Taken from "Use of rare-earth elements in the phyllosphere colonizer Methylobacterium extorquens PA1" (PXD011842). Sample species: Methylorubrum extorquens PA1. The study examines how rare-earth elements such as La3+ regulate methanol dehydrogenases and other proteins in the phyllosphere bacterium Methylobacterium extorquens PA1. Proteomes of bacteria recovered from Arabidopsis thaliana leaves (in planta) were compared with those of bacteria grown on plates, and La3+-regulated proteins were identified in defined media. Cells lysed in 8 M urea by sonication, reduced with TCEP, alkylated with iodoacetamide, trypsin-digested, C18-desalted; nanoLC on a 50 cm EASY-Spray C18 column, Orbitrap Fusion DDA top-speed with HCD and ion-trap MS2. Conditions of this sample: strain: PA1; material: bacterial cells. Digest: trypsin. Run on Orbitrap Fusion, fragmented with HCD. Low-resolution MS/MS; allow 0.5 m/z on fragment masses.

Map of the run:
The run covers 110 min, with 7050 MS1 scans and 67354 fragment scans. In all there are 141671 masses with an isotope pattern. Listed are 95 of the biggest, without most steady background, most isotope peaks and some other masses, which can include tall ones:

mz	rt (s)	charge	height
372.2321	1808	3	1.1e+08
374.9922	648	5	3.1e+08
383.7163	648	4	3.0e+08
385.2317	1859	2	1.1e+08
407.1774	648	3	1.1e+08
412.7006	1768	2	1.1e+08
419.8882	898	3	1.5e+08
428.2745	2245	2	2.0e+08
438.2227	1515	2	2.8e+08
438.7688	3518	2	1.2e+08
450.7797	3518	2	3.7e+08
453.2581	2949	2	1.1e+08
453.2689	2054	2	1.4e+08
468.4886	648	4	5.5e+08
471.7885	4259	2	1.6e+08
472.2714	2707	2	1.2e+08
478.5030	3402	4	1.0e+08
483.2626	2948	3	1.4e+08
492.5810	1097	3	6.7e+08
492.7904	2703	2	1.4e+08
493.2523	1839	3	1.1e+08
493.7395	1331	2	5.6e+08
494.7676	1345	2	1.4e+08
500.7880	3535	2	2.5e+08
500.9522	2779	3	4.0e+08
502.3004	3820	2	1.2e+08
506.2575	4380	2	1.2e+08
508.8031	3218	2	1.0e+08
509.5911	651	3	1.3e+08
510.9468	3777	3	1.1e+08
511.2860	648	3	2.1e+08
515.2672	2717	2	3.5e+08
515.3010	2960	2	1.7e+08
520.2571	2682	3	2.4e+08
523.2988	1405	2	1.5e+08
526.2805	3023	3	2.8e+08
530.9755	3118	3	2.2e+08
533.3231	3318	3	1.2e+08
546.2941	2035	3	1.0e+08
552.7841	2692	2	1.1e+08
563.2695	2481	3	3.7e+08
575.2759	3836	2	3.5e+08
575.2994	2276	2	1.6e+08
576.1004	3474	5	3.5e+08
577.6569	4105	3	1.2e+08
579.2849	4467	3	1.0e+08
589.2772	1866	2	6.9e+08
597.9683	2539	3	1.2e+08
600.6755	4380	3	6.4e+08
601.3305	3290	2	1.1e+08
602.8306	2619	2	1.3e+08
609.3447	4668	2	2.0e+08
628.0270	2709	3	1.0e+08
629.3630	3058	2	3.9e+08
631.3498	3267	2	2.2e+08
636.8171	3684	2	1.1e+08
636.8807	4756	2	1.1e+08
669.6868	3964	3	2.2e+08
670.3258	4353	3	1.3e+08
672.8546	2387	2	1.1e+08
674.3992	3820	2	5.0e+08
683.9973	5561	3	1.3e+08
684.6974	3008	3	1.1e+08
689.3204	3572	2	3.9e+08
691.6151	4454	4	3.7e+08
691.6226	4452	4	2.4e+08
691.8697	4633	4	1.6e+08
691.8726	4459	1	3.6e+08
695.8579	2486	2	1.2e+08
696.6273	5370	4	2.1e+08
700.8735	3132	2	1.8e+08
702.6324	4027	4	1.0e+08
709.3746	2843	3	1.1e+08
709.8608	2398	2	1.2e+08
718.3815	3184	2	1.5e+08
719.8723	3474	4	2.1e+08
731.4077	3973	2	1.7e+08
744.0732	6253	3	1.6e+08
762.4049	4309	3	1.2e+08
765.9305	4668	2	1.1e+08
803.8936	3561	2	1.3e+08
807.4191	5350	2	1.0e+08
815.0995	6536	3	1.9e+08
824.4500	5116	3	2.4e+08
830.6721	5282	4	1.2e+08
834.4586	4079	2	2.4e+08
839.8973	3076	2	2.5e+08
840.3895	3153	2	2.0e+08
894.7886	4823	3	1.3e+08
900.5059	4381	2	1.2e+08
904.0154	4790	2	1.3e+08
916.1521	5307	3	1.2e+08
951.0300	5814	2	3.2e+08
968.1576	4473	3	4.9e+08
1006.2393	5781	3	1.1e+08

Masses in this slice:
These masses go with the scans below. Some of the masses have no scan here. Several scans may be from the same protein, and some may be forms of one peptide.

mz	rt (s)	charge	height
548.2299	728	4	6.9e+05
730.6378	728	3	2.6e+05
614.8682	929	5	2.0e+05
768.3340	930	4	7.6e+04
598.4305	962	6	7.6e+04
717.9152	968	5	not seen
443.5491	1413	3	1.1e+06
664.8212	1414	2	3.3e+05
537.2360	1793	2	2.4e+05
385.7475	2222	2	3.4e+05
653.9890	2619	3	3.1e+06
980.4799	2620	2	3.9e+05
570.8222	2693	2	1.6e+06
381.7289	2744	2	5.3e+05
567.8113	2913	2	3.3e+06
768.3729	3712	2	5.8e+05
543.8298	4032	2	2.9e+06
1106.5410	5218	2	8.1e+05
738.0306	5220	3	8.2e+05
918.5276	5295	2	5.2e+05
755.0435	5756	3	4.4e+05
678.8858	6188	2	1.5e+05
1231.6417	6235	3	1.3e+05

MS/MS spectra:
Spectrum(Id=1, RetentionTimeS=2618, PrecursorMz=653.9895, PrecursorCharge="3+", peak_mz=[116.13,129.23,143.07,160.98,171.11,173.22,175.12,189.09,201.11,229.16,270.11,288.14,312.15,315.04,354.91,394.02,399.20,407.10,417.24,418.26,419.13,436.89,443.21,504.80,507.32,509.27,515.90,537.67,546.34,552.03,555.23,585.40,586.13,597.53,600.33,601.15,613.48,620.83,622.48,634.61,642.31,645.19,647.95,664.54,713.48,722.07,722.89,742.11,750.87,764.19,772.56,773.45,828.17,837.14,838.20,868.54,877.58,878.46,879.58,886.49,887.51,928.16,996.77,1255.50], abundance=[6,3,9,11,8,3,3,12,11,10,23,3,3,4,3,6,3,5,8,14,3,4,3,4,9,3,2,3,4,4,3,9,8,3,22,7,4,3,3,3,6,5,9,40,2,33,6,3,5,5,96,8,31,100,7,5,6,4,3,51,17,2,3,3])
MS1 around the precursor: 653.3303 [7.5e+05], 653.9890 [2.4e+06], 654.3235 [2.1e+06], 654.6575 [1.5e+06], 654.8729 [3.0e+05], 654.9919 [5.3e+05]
Matches:
  STVETDQWQVRPDGSVR - very high, 99%
Fragment matches:
837.14  y14^2
772.56  y13^2
886.49  y15^2
664.54  y11^2
722.07  y12^2
828.17  y14-18^2
270.11  b3-18
600.33  y10^2
418.26  y4
189.09  b2
160.98  a2
507.32  y9^2
585.40  y15-18^3
647.95  precursor-18^3
417.24  b4
171.11  b2-18
419.13  y4 isotope
288.14  b3
175.12  y1
399.20  b4-18

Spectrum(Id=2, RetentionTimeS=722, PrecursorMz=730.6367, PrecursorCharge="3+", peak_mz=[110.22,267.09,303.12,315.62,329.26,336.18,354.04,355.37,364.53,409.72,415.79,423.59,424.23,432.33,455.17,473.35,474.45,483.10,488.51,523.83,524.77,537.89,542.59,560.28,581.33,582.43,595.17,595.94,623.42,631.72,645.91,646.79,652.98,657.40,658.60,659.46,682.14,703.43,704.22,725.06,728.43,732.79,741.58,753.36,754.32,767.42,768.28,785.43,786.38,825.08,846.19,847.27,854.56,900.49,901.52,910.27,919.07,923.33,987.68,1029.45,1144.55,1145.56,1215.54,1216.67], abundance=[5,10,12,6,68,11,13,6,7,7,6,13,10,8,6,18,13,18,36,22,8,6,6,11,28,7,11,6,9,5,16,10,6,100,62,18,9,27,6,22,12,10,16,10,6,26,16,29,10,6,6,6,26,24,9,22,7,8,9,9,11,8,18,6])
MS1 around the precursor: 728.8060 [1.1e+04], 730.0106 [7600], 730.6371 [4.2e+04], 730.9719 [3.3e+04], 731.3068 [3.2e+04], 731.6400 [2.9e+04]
Matches:
  SEHEPEHEADEDGAPQEQR - very high, 99%
Fragment matches:
657.40  y5
329.26  y5^2
488.51  b8^2 or b13^3
785.43  y7
581.33  b10^2
703.43  b12^2
854.56  y15^2
767.42  b14^2 or y7-18
900.49  y8
523.83  b9^2
725.06  precursor-18^3
483.10  b4
1215.54  y11
645.91  b11^2
741.58  y13^2
354.04  b3
728.43  y6
303.12  y2
560.28  y4
336.18  b3-18
1144.55  y10
786.38  y7 isotope
901.52  y8 isotope
1029.45  y9
987.68  y17^2
432.33  y3
1145.56  y10 isotope
919.07  y16^2
1216.67  y11 isotope
455.17  a4
355.37  b6^2
110.22  imm H

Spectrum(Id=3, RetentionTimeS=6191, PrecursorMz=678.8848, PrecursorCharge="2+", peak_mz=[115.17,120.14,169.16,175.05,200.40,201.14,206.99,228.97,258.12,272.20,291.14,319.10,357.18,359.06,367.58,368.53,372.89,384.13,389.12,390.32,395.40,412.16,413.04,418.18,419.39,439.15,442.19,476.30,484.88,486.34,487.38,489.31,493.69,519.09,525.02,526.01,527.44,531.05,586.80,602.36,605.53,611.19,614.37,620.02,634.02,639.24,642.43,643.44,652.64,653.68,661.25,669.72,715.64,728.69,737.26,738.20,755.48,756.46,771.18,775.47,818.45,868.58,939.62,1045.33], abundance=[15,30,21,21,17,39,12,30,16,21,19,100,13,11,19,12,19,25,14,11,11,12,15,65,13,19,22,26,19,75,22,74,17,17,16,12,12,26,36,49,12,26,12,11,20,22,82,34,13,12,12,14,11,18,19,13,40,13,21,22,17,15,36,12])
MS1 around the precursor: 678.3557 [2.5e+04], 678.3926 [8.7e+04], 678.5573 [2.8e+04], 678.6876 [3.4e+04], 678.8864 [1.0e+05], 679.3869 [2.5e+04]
Matches:
  [+43.0058]-AGFVALIGVPNAGK - high, 90%
Fragment matches:
319.10  b3
642.43  y7
486.34  y5
489.31  b5
418.18  b4
602.36  b6
755.48  y8
939.62  y10
643.44  y7 isotope
120.14  imm F
487.38  y5 isotope
291.14  a3
115.17  b1
868.58  y9
389.12  y4
756.46  y8 isotope

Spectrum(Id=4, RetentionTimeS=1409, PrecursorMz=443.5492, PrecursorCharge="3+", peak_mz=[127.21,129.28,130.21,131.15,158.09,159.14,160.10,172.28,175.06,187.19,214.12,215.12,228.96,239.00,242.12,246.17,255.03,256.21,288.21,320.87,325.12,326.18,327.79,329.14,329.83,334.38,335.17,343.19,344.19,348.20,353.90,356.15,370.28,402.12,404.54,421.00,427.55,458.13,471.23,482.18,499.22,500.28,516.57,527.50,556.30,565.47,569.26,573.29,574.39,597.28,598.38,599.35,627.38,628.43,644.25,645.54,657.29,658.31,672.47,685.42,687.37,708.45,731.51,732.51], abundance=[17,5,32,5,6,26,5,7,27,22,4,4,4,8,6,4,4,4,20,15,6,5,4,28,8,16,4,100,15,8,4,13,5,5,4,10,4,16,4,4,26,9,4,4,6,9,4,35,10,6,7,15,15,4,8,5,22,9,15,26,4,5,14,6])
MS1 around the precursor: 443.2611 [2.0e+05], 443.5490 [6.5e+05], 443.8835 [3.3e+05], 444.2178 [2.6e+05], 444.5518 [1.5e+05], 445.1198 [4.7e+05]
Matches:
  VRENWADDPAR - very high, 99%
Fragment matches:
343.19  y3
573.29  y5
175.06  y1
159.14  imm W
499.22  b4
685.42  b5
334.38  b5-18^2
458.13  y4
574.39  y5 isotope
500.28  b4 isotope
644.25  y6
158.09  y1-17
256.21  b2
482.18  b4-17
246.17  y2

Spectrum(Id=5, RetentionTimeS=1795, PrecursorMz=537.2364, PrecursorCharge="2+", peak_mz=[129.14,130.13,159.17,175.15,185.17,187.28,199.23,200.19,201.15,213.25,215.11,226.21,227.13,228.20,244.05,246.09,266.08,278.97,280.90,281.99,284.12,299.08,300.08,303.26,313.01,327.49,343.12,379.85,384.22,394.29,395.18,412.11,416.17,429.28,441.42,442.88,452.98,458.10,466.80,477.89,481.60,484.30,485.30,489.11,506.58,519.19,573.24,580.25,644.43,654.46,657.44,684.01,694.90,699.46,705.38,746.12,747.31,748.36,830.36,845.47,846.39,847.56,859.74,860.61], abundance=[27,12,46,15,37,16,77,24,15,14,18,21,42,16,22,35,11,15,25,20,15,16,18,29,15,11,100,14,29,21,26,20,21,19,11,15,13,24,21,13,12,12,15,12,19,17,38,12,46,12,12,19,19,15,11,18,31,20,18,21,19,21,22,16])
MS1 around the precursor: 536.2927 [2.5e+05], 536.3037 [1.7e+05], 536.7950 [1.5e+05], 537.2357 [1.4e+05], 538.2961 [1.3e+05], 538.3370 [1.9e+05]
Against scan 4, this peptide measures about 255.17 Da lighter. Recurring here: that scan's y1, y2, y3, y4, y5 and y6. Moved by the same mass: that scan's b4 to 244.05 (b2 here).
Matches:
  ENWADDPAR - very high, 99%
Fragment matches:
343.12  y3
644.43  y6
159.17  imm W
573.24  y5
246.09  y2
458.10  y4
244.05  b2
412.11  b3-18
830.36  y7
175.15  y1

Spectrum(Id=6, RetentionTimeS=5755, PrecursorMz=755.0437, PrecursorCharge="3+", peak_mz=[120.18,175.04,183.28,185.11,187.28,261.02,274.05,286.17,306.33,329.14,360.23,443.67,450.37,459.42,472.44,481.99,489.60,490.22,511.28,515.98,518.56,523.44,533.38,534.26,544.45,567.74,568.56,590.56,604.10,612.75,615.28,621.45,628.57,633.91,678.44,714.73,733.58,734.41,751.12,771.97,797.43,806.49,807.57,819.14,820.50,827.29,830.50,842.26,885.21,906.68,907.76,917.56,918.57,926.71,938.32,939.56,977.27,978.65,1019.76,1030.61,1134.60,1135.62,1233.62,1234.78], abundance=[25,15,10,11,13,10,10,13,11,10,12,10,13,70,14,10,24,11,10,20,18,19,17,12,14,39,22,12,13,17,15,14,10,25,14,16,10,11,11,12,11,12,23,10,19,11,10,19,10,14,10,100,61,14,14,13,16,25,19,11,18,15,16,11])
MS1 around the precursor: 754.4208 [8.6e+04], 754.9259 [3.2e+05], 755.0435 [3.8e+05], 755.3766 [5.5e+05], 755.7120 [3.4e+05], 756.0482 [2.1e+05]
Matches:
  VDDPFRFADAVLPTWTQER - high, 90%
Fragment matches:
917.56  y7
459.42  y7^2
918.57  y7 isotope
567.74  b10^2
120.18  imm F
515.98  y8^2
523.44  b9-18^2
820.50  y6
1134.60  b10
533.38  y4
1233.62  b11
1135.62  b10 isotope
187.28  a2
360.23  y5^2
1234.78  b11 isotope
1030.61  y8

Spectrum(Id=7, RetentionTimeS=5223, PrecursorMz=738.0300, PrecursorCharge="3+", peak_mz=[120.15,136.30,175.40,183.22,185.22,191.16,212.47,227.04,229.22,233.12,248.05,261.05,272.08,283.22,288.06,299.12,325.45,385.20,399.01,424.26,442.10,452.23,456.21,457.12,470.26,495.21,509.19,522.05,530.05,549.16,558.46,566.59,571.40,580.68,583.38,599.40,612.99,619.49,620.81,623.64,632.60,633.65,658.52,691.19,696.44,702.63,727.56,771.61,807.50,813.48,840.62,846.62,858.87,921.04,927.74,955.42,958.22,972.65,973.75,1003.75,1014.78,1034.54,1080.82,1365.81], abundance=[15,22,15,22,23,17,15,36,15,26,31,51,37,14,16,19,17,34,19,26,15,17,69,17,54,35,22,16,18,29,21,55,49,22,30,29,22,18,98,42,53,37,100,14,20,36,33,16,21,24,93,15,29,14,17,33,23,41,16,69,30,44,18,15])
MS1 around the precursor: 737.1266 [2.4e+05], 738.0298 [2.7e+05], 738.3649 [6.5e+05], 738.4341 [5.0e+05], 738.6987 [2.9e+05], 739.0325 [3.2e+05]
Matches:
  MPPSPWLYPEDQISDAPLR - very high, 99%
Fragment matches:
658.52  y6
620.81  y11^2
456.21  y4
571.40  y5
972.65  b8
702.63  y12^2
385.20  y3
1014.78  y9
136.30  imm Y
696.44  b6
457.12  y4 isotope
973.75  b8 isotope
771.61  y7
175.40  y1
229.22  b2

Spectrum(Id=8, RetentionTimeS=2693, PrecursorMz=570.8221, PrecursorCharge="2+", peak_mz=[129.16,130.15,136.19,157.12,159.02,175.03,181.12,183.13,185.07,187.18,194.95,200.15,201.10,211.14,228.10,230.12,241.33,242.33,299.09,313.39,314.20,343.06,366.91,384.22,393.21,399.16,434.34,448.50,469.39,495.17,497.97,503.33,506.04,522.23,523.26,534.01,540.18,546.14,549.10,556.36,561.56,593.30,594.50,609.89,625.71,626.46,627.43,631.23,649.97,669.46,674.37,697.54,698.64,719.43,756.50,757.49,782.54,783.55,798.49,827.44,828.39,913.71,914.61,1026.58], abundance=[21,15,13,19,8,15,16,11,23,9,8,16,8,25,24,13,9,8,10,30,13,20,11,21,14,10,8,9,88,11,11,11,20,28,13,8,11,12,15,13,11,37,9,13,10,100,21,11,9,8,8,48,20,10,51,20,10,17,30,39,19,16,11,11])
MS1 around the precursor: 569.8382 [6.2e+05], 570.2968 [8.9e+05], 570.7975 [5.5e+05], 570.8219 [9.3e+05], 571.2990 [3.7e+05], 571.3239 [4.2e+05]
Matches:
  LNDTAPLLQR - high, 85%
Fragment matches:
626.46  y5
697.54  y6
798.49  y7
211.14  b2-17
228.10  b2
627.43  y5 isotope
343.06  b3
698.64  y6 isotope
157.12  y1-18
913.71  y8
200.15  a2
175.03  y1
914.61  y8 isotope

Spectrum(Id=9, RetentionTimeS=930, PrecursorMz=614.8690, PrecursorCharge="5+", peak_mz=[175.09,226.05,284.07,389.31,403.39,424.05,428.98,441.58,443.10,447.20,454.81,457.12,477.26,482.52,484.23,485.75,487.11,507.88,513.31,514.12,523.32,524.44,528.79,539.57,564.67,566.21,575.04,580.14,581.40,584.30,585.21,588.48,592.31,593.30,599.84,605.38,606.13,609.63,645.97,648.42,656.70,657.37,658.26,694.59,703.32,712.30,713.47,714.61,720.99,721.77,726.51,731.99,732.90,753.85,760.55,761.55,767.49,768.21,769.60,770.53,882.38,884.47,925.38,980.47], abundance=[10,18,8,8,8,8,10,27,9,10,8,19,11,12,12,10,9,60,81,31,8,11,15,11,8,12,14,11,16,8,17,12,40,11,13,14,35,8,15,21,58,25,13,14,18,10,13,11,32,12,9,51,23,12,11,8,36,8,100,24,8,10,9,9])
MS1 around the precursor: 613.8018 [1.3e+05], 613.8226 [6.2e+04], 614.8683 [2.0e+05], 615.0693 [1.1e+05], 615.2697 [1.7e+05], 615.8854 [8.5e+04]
Relative to scan 2, this peptide measures about 880.42 Da heavier. Recurring here: scan 2's b10^2, b11^2 and b12^2. Moved by the same mass, divided by the ion's charge: that scan's y5^2 to 769.60 (y13^2 here).
Matches:
  SEHEPEHEADEDGAPQEQRQDAQGQPR - very high, 99%
Fragment matches:
769.60  y13^2
513.31  y13^3
731.99  b13^2
592.31  y10^2
767.49  b14^2 or b20^3
720.99  y12^2
457.12  y4
703.32  b12^2
585.21  y5
581.40  b10^2
645.97  b11^2
580.14  b5
175.09  y1
424.05  b7^2

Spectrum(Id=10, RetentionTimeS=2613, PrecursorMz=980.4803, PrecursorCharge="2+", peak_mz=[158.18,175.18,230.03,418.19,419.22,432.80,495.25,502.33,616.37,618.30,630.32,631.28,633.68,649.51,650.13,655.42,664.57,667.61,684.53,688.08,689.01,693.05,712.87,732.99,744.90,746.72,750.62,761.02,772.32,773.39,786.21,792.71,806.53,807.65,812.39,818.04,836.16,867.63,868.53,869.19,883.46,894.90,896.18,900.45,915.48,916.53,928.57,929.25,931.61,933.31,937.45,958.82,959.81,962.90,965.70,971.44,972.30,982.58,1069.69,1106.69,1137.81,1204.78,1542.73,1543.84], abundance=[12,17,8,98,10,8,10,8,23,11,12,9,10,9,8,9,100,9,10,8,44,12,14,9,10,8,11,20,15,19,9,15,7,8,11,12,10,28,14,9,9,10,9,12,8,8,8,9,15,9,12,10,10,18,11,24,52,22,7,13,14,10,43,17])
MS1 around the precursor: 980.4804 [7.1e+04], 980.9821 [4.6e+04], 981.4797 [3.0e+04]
Same neutral mass as scan 1, at another charge and at about the same time. Recurring here: that scan's y1, y4 and y11^2.
Matches:
  STVETDQWQVRPDGSVR - very high, 99%
Fragment matches:
664.57  y11^2
418.19  y4
972.30  precursor-17^2
1542.73  b13
971.44  precursor-18^2
175.18  y1
772.32  y13^2 or b13^2
630.32  y6
158.18  y1-17
419.22  y4 isotope
786.21  y7

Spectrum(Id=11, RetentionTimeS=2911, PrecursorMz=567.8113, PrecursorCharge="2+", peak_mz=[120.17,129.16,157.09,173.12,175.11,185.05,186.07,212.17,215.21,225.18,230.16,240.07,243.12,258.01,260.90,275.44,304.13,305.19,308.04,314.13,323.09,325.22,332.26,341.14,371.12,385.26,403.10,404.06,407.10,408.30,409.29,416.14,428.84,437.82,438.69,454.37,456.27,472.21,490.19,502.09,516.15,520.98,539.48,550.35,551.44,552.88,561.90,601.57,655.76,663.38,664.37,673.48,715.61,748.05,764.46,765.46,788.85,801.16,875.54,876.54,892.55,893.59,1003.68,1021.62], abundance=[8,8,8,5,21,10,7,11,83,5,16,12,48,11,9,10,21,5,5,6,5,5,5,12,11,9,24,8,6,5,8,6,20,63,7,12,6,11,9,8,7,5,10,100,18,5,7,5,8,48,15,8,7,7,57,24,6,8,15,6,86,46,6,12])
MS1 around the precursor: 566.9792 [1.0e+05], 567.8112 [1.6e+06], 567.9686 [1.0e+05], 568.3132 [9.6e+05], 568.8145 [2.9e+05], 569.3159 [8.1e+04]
Matches:
  IEQTIFVER - very high, 99%
Fragment matches:
550.35  y4
892.55  y7
215.21  a2
437.82  y7-18^2
764.46  y6
243.12  b2
663.38  y5
893.59  y7 isotope
403.10  y3
765.46  y6 isotope
304.13  y2
175.11  y1
551.44  y4 isotope
875.54  y7-17
664.37  y5 isotope
1021.62  y8
472.21  b4
371.12  b3
385.26  y3-18
120.17  imm F
404.06  y3 isotope
157.09  y1-18
876.54  y7-17 isotope
332.26  y5^2
225.18  b2-18

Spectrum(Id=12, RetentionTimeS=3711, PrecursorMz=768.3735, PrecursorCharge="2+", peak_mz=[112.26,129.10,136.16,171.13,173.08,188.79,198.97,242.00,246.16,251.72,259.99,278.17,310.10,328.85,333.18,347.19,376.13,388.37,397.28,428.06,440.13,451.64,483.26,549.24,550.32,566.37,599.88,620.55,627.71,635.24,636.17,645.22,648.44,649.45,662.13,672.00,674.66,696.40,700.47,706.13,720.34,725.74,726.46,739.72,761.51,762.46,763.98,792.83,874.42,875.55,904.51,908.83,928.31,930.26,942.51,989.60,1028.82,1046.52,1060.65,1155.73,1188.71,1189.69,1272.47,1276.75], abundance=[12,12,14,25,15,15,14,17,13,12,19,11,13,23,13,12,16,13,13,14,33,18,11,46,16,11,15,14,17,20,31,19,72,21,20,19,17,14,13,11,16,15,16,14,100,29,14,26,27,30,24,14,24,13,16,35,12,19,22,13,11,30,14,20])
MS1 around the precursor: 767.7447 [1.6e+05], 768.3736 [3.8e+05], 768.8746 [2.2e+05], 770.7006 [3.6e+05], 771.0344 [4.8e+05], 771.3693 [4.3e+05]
Matches:
  TSASEADILVNMER - very high, 99%
Fragment matches:
761.51  y6
648.44  y5
549.24  y4
989.60  y8
1189.69  y10
762.46  y6 isotope
874.42  y7
171.13  b2-18
1060.65  y9
649.45  y5 isotope
1276.75  y11
674.66  y12^2
550.32  y4 isotope
347.19  b4

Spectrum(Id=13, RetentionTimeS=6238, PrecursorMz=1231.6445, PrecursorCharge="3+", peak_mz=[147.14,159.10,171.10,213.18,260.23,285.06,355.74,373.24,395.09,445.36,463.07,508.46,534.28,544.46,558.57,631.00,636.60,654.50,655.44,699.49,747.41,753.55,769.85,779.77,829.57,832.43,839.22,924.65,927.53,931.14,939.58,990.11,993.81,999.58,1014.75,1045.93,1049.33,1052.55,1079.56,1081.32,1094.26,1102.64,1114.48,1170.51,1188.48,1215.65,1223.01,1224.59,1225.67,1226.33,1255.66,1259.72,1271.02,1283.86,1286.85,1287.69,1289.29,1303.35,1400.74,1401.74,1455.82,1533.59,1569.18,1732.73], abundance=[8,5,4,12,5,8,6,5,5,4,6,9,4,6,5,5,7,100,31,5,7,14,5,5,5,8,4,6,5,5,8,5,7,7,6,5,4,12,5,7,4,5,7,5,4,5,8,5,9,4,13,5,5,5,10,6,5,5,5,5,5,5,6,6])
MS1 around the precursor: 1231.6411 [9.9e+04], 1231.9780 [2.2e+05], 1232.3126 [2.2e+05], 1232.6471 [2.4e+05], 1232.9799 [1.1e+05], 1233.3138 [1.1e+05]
Matches:
  VIVGKPTSPTPTFSGMMEYAVVNPSWYVPPSILK - high, 90%
Fragment matches:
654.50  y6
655.44  y6 isotope
753.55  y7
213.18  b2
1286.85  y11
1225.67  precursor-18^3
147.14  y1
1287.69  y11 isotope
1102.64  y9
260.23  y2
1401.74  y12 isotope
931.14  b18^2
1400.74  y12
373.24  y3
159.10  imm W

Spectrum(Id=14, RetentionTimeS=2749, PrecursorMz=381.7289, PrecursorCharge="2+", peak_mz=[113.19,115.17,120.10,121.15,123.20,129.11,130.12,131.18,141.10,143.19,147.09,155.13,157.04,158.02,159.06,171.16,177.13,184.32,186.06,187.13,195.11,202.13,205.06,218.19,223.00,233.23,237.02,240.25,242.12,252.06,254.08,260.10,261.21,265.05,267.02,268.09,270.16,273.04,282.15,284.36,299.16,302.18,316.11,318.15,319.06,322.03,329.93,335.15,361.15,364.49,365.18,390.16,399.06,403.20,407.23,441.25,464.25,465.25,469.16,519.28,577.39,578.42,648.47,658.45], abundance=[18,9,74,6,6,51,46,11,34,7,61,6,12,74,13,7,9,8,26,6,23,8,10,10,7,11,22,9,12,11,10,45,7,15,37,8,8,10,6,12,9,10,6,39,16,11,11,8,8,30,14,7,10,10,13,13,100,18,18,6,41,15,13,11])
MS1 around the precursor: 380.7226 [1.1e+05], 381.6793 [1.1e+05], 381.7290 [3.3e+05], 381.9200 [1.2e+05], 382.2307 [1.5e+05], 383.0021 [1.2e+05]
Matches:
  NALGFIK - very high, 99%
Fragment matches:
464.25  y4
120.10  imm F
158.02  a2
147.09  y1
129.11  y1-18
260.10  y2
577.39  y5
186.06  b2
465.25  y4 isotope
578.42  y5 isotope
648.47  y6
407.23  y3
242.12  y2-18
299.16  b3
390.16  y3-17
282.15  b3-17

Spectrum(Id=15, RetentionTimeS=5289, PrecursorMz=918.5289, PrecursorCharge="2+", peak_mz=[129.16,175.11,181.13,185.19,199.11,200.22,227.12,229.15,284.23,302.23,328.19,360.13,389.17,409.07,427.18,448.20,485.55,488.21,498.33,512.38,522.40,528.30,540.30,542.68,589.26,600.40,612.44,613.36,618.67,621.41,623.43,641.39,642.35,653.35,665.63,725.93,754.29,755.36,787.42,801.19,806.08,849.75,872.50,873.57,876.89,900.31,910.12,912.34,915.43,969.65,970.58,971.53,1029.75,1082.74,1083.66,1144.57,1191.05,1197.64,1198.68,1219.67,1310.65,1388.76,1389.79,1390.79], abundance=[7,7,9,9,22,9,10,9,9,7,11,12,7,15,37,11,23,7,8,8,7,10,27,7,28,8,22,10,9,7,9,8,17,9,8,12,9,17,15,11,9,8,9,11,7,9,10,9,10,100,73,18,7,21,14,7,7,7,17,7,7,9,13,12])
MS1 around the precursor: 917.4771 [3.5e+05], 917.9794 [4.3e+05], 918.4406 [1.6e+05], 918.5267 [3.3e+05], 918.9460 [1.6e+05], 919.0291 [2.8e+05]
Matches:
  LITPTLDLPPADTVLTR - very high, 99%
Fragment matches:
969.65  y9
970.58  y9 isotope
589.26  y5
485.55  y9^2
199.11  a2
1082.74  y10
1083.66  y10 isotope
328.19  b3
227.12  b2
872.50  y8
754.29  b7
498.33  a5
175.11  y1
1197.64  y11
488.21  y4
621.41  b6-18
389.17  y3
1219.67  a12
1310.65  y12

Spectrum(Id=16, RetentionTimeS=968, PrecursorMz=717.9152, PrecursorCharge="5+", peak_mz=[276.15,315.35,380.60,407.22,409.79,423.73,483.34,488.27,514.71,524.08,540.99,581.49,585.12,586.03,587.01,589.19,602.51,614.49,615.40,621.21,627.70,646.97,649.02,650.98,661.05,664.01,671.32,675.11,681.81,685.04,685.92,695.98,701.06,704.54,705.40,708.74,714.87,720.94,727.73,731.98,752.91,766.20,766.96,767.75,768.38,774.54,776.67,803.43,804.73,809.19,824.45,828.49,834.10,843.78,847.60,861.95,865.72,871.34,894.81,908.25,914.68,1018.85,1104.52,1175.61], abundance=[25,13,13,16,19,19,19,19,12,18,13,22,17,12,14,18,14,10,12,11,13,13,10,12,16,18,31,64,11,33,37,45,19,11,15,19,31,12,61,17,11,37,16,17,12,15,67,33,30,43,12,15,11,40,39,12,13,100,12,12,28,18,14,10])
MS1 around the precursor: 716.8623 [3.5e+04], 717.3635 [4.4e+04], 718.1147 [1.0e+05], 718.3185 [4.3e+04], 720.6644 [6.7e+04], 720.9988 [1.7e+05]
Against scan 9, the neutral mass is about 515.23 Da heavier. Shared peaks include scan 9's b7^2 and b13^2. Shifted by that mass, divided by the ion's charge: scan 9's y13^3 to 685.04 (y17^3 here).
Matches:
  SEHEPEHEADEDGAPQEQRQDAQGQPREETR - high, 90%
Fragment matches:
727.73  y19^3
809.19  y21^3
847.60  y22^3
766.20  y20^3
685.04  y17^3
914.68  y15^2
276.15  y2
483.34  b4
488.27  b8^2
423.73  b7^2
731.98  b13^2

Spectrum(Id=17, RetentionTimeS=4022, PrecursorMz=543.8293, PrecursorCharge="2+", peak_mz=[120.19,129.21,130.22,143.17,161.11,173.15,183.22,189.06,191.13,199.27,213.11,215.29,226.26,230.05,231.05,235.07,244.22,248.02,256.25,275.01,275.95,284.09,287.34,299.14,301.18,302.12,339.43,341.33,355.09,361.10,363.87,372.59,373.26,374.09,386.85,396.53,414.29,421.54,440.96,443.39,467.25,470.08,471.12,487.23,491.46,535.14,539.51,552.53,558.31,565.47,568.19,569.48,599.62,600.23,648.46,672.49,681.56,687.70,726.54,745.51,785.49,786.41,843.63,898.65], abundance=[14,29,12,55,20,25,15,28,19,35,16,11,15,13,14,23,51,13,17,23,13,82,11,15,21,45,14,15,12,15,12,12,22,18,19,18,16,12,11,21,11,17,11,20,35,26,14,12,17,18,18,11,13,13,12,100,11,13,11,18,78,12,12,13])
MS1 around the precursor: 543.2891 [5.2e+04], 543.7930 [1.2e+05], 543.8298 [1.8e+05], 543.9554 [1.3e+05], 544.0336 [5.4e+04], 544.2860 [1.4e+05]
Matches:
  STLLNALVGAK - very high, 99%
Fragment matches:
672.49  y7
284.09  b3-18
785.49  y8
244.22  y5^2
302.12  b3
491.46  y10-18^2
189.06  b2
275.01  y3
161.11  a2
487.23  y5
558.31  y6
600.23  b6
898.65  y9
786.41  y8 isotope

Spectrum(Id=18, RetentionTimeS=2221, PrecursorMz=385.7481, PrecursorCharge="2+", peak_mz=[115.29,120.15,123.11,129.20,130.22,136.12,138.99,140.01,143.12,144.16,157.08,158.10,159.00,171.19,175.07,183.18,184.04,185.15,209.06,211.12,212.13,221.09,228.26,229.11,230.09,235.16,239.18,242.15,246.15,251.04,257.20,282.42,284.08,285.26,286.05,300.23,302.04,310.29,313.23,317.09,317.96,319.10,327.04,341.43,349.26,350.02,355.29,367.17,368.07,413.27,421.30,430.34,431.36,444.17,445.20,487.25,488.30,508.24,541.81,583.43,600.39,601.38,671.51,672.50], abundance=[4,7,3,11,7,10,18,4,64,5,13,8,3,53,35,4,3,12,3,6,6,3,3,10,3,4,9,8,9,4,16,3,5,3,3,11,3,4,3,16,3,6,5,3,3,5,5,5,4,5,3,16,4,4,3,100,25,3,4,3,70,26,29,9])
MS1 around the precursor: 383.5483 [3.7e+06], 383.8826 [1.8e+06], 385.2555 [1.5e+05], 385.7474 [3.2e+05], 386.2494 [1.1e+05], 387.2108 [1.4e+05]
Matches:
  VALGLAAR - very high, 99%
Fragment matches:
487.25  y5
600.39  y6
143.12  a2
171.19  b2
175.07  y1
671.51  y7
601.38  y6 isotope
488.30  y5 isotope
430.34  y4
317.09  y3
157.08  y1-18
300.23  y3-17
229.11  y2-17
672.50  y7 isotope
246.15  y2
284.08  b3
413.27  y4-17
431.36  y4 isotope

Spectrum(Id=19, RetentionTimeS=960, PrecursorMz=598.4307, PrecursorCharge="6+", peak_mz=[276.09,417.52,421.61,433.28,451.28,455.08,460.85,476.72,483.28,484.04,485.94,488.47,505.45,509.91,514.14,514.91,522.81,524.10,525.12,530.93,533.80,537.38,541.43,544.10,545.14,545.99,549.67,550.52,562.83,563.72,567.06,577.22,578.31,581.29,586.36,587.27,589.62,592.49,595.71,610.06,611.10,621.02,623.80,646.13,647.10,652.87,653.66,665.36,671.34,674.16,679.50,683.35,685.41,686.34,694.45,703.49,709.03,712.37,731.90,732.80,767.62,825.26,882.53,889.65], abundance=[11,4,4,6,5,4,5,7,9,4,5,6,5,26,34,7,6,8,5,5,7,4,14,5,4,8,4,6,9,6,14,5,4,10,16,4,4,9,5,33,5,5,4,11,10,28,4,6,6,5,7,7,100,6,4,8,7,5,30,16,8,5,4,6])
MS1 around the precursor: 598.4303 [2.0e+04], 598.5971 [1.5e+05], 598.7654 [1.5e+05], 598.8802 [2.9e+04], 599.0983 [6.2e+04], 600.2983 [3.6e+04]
Same neutral mass as scan 16, at another charge and at about the same time. Recurring here: that scan's b4, b13^2, y2 and y17^3.
Matches:
  SEHEPEHEADEDGAPQEQRQDAQGQPREETR - very high, 99%
Fragment matches:
685.41  y17^3
610.06  y15^3
731.90  b13^2
652.87  y16^3
586.36  y10^2
646.13  b11^2
276.09  y2
581.29  b10^2
483.28  b4
767.62  b14^2 or b20^3

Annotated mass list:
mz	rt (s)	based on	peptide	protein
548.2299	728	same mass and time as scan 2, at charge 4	SEHEPEHEADEDGAPQEQR	era
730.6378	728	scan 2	SEHEPEHEADEDGAPQEQR	era
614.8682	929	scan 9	SEHEPEHEADEDGAPQEQRQDAQGQPR	era
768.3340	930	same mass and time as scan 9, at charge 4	SEHEPEHEADEDGAPQEQRQDAQGQPR	era
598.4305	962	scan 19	SEHEPEHEADEDGAPQEQRQDAQGQPREETR	era
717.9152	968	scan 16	SEHEPEHEADEDGAPQEQRQDAQGQPREETR	era
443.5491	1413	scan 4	VRENWADDPAR	era
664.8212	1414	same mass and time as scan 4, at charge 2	VRENWADDPAR	era
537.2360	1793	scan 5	ENWADDPAR	era
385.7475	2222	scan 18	VALGLAAR	ErfK/YbiS/YcfS/YnhG family protein (B7KR81)
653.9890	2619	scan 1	STVETDQWQVRPDGSVR	era
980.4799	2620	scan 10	STVETDQWQVRPDGSVR	era
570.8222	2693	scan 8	LNDTAPLLQR	ErfK/YbiS/YcfS/YnhG family protein (B7KR81)
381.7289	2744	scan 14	NALGFIK	ErfK/YbiS/YcfS/YnhG family protein (B7KR81)
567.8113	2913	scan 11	IEQTIFVER	era
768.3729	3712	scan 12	TSASEADILVNMER	ErfK/YbiS/YcfS/YnhG family protein (B7KR81)
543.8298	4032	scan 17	STLLNALVGAK	era
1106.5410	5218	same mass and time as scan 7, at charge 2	MPPSPWLYPEDQISDAPLR	era
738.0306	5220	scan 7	MPPSPWLYPEDQISDAPLR	era
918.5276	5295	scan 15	LITPTLDLPPADTVLTR	ErfK/YbiS/YcfS/YnhG family protein (B7KR81)
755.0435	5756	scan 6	VDDPFRFADAVLPTWTQER	a variant or close relative of ErfK/YbiS/YcfS/YnhG family protein (B7KR81)
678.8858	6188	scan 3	[+43.0058]-AGFVALIGVPNAGK	era
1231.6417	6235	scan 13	VIVGKPTSPTPTFSGMMEYAVVNPSWYVPPSILK	ErfK/YbiS/YcfS/YnhG family protein (B7KR81)

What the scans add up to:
- Scans 1, 2, 3, 4, 5, 7, 9, 10, 11, 16, 17 and 19: 10 peptides of GTPase Era (era, A0A1S1P726, Methylorubrum extorquens). These scans cover residues 2-57, 197-215, 238-263 and 305-315 of its 326 residues.
- Scans 6, 8, 12, 13, 14, 15 and 18: 7 peptides of ErfK/YbiS/YcfS/YnhG family protein (Mchl_2979, B7KR81, Methylorubrum extorquens) or of its close relatives.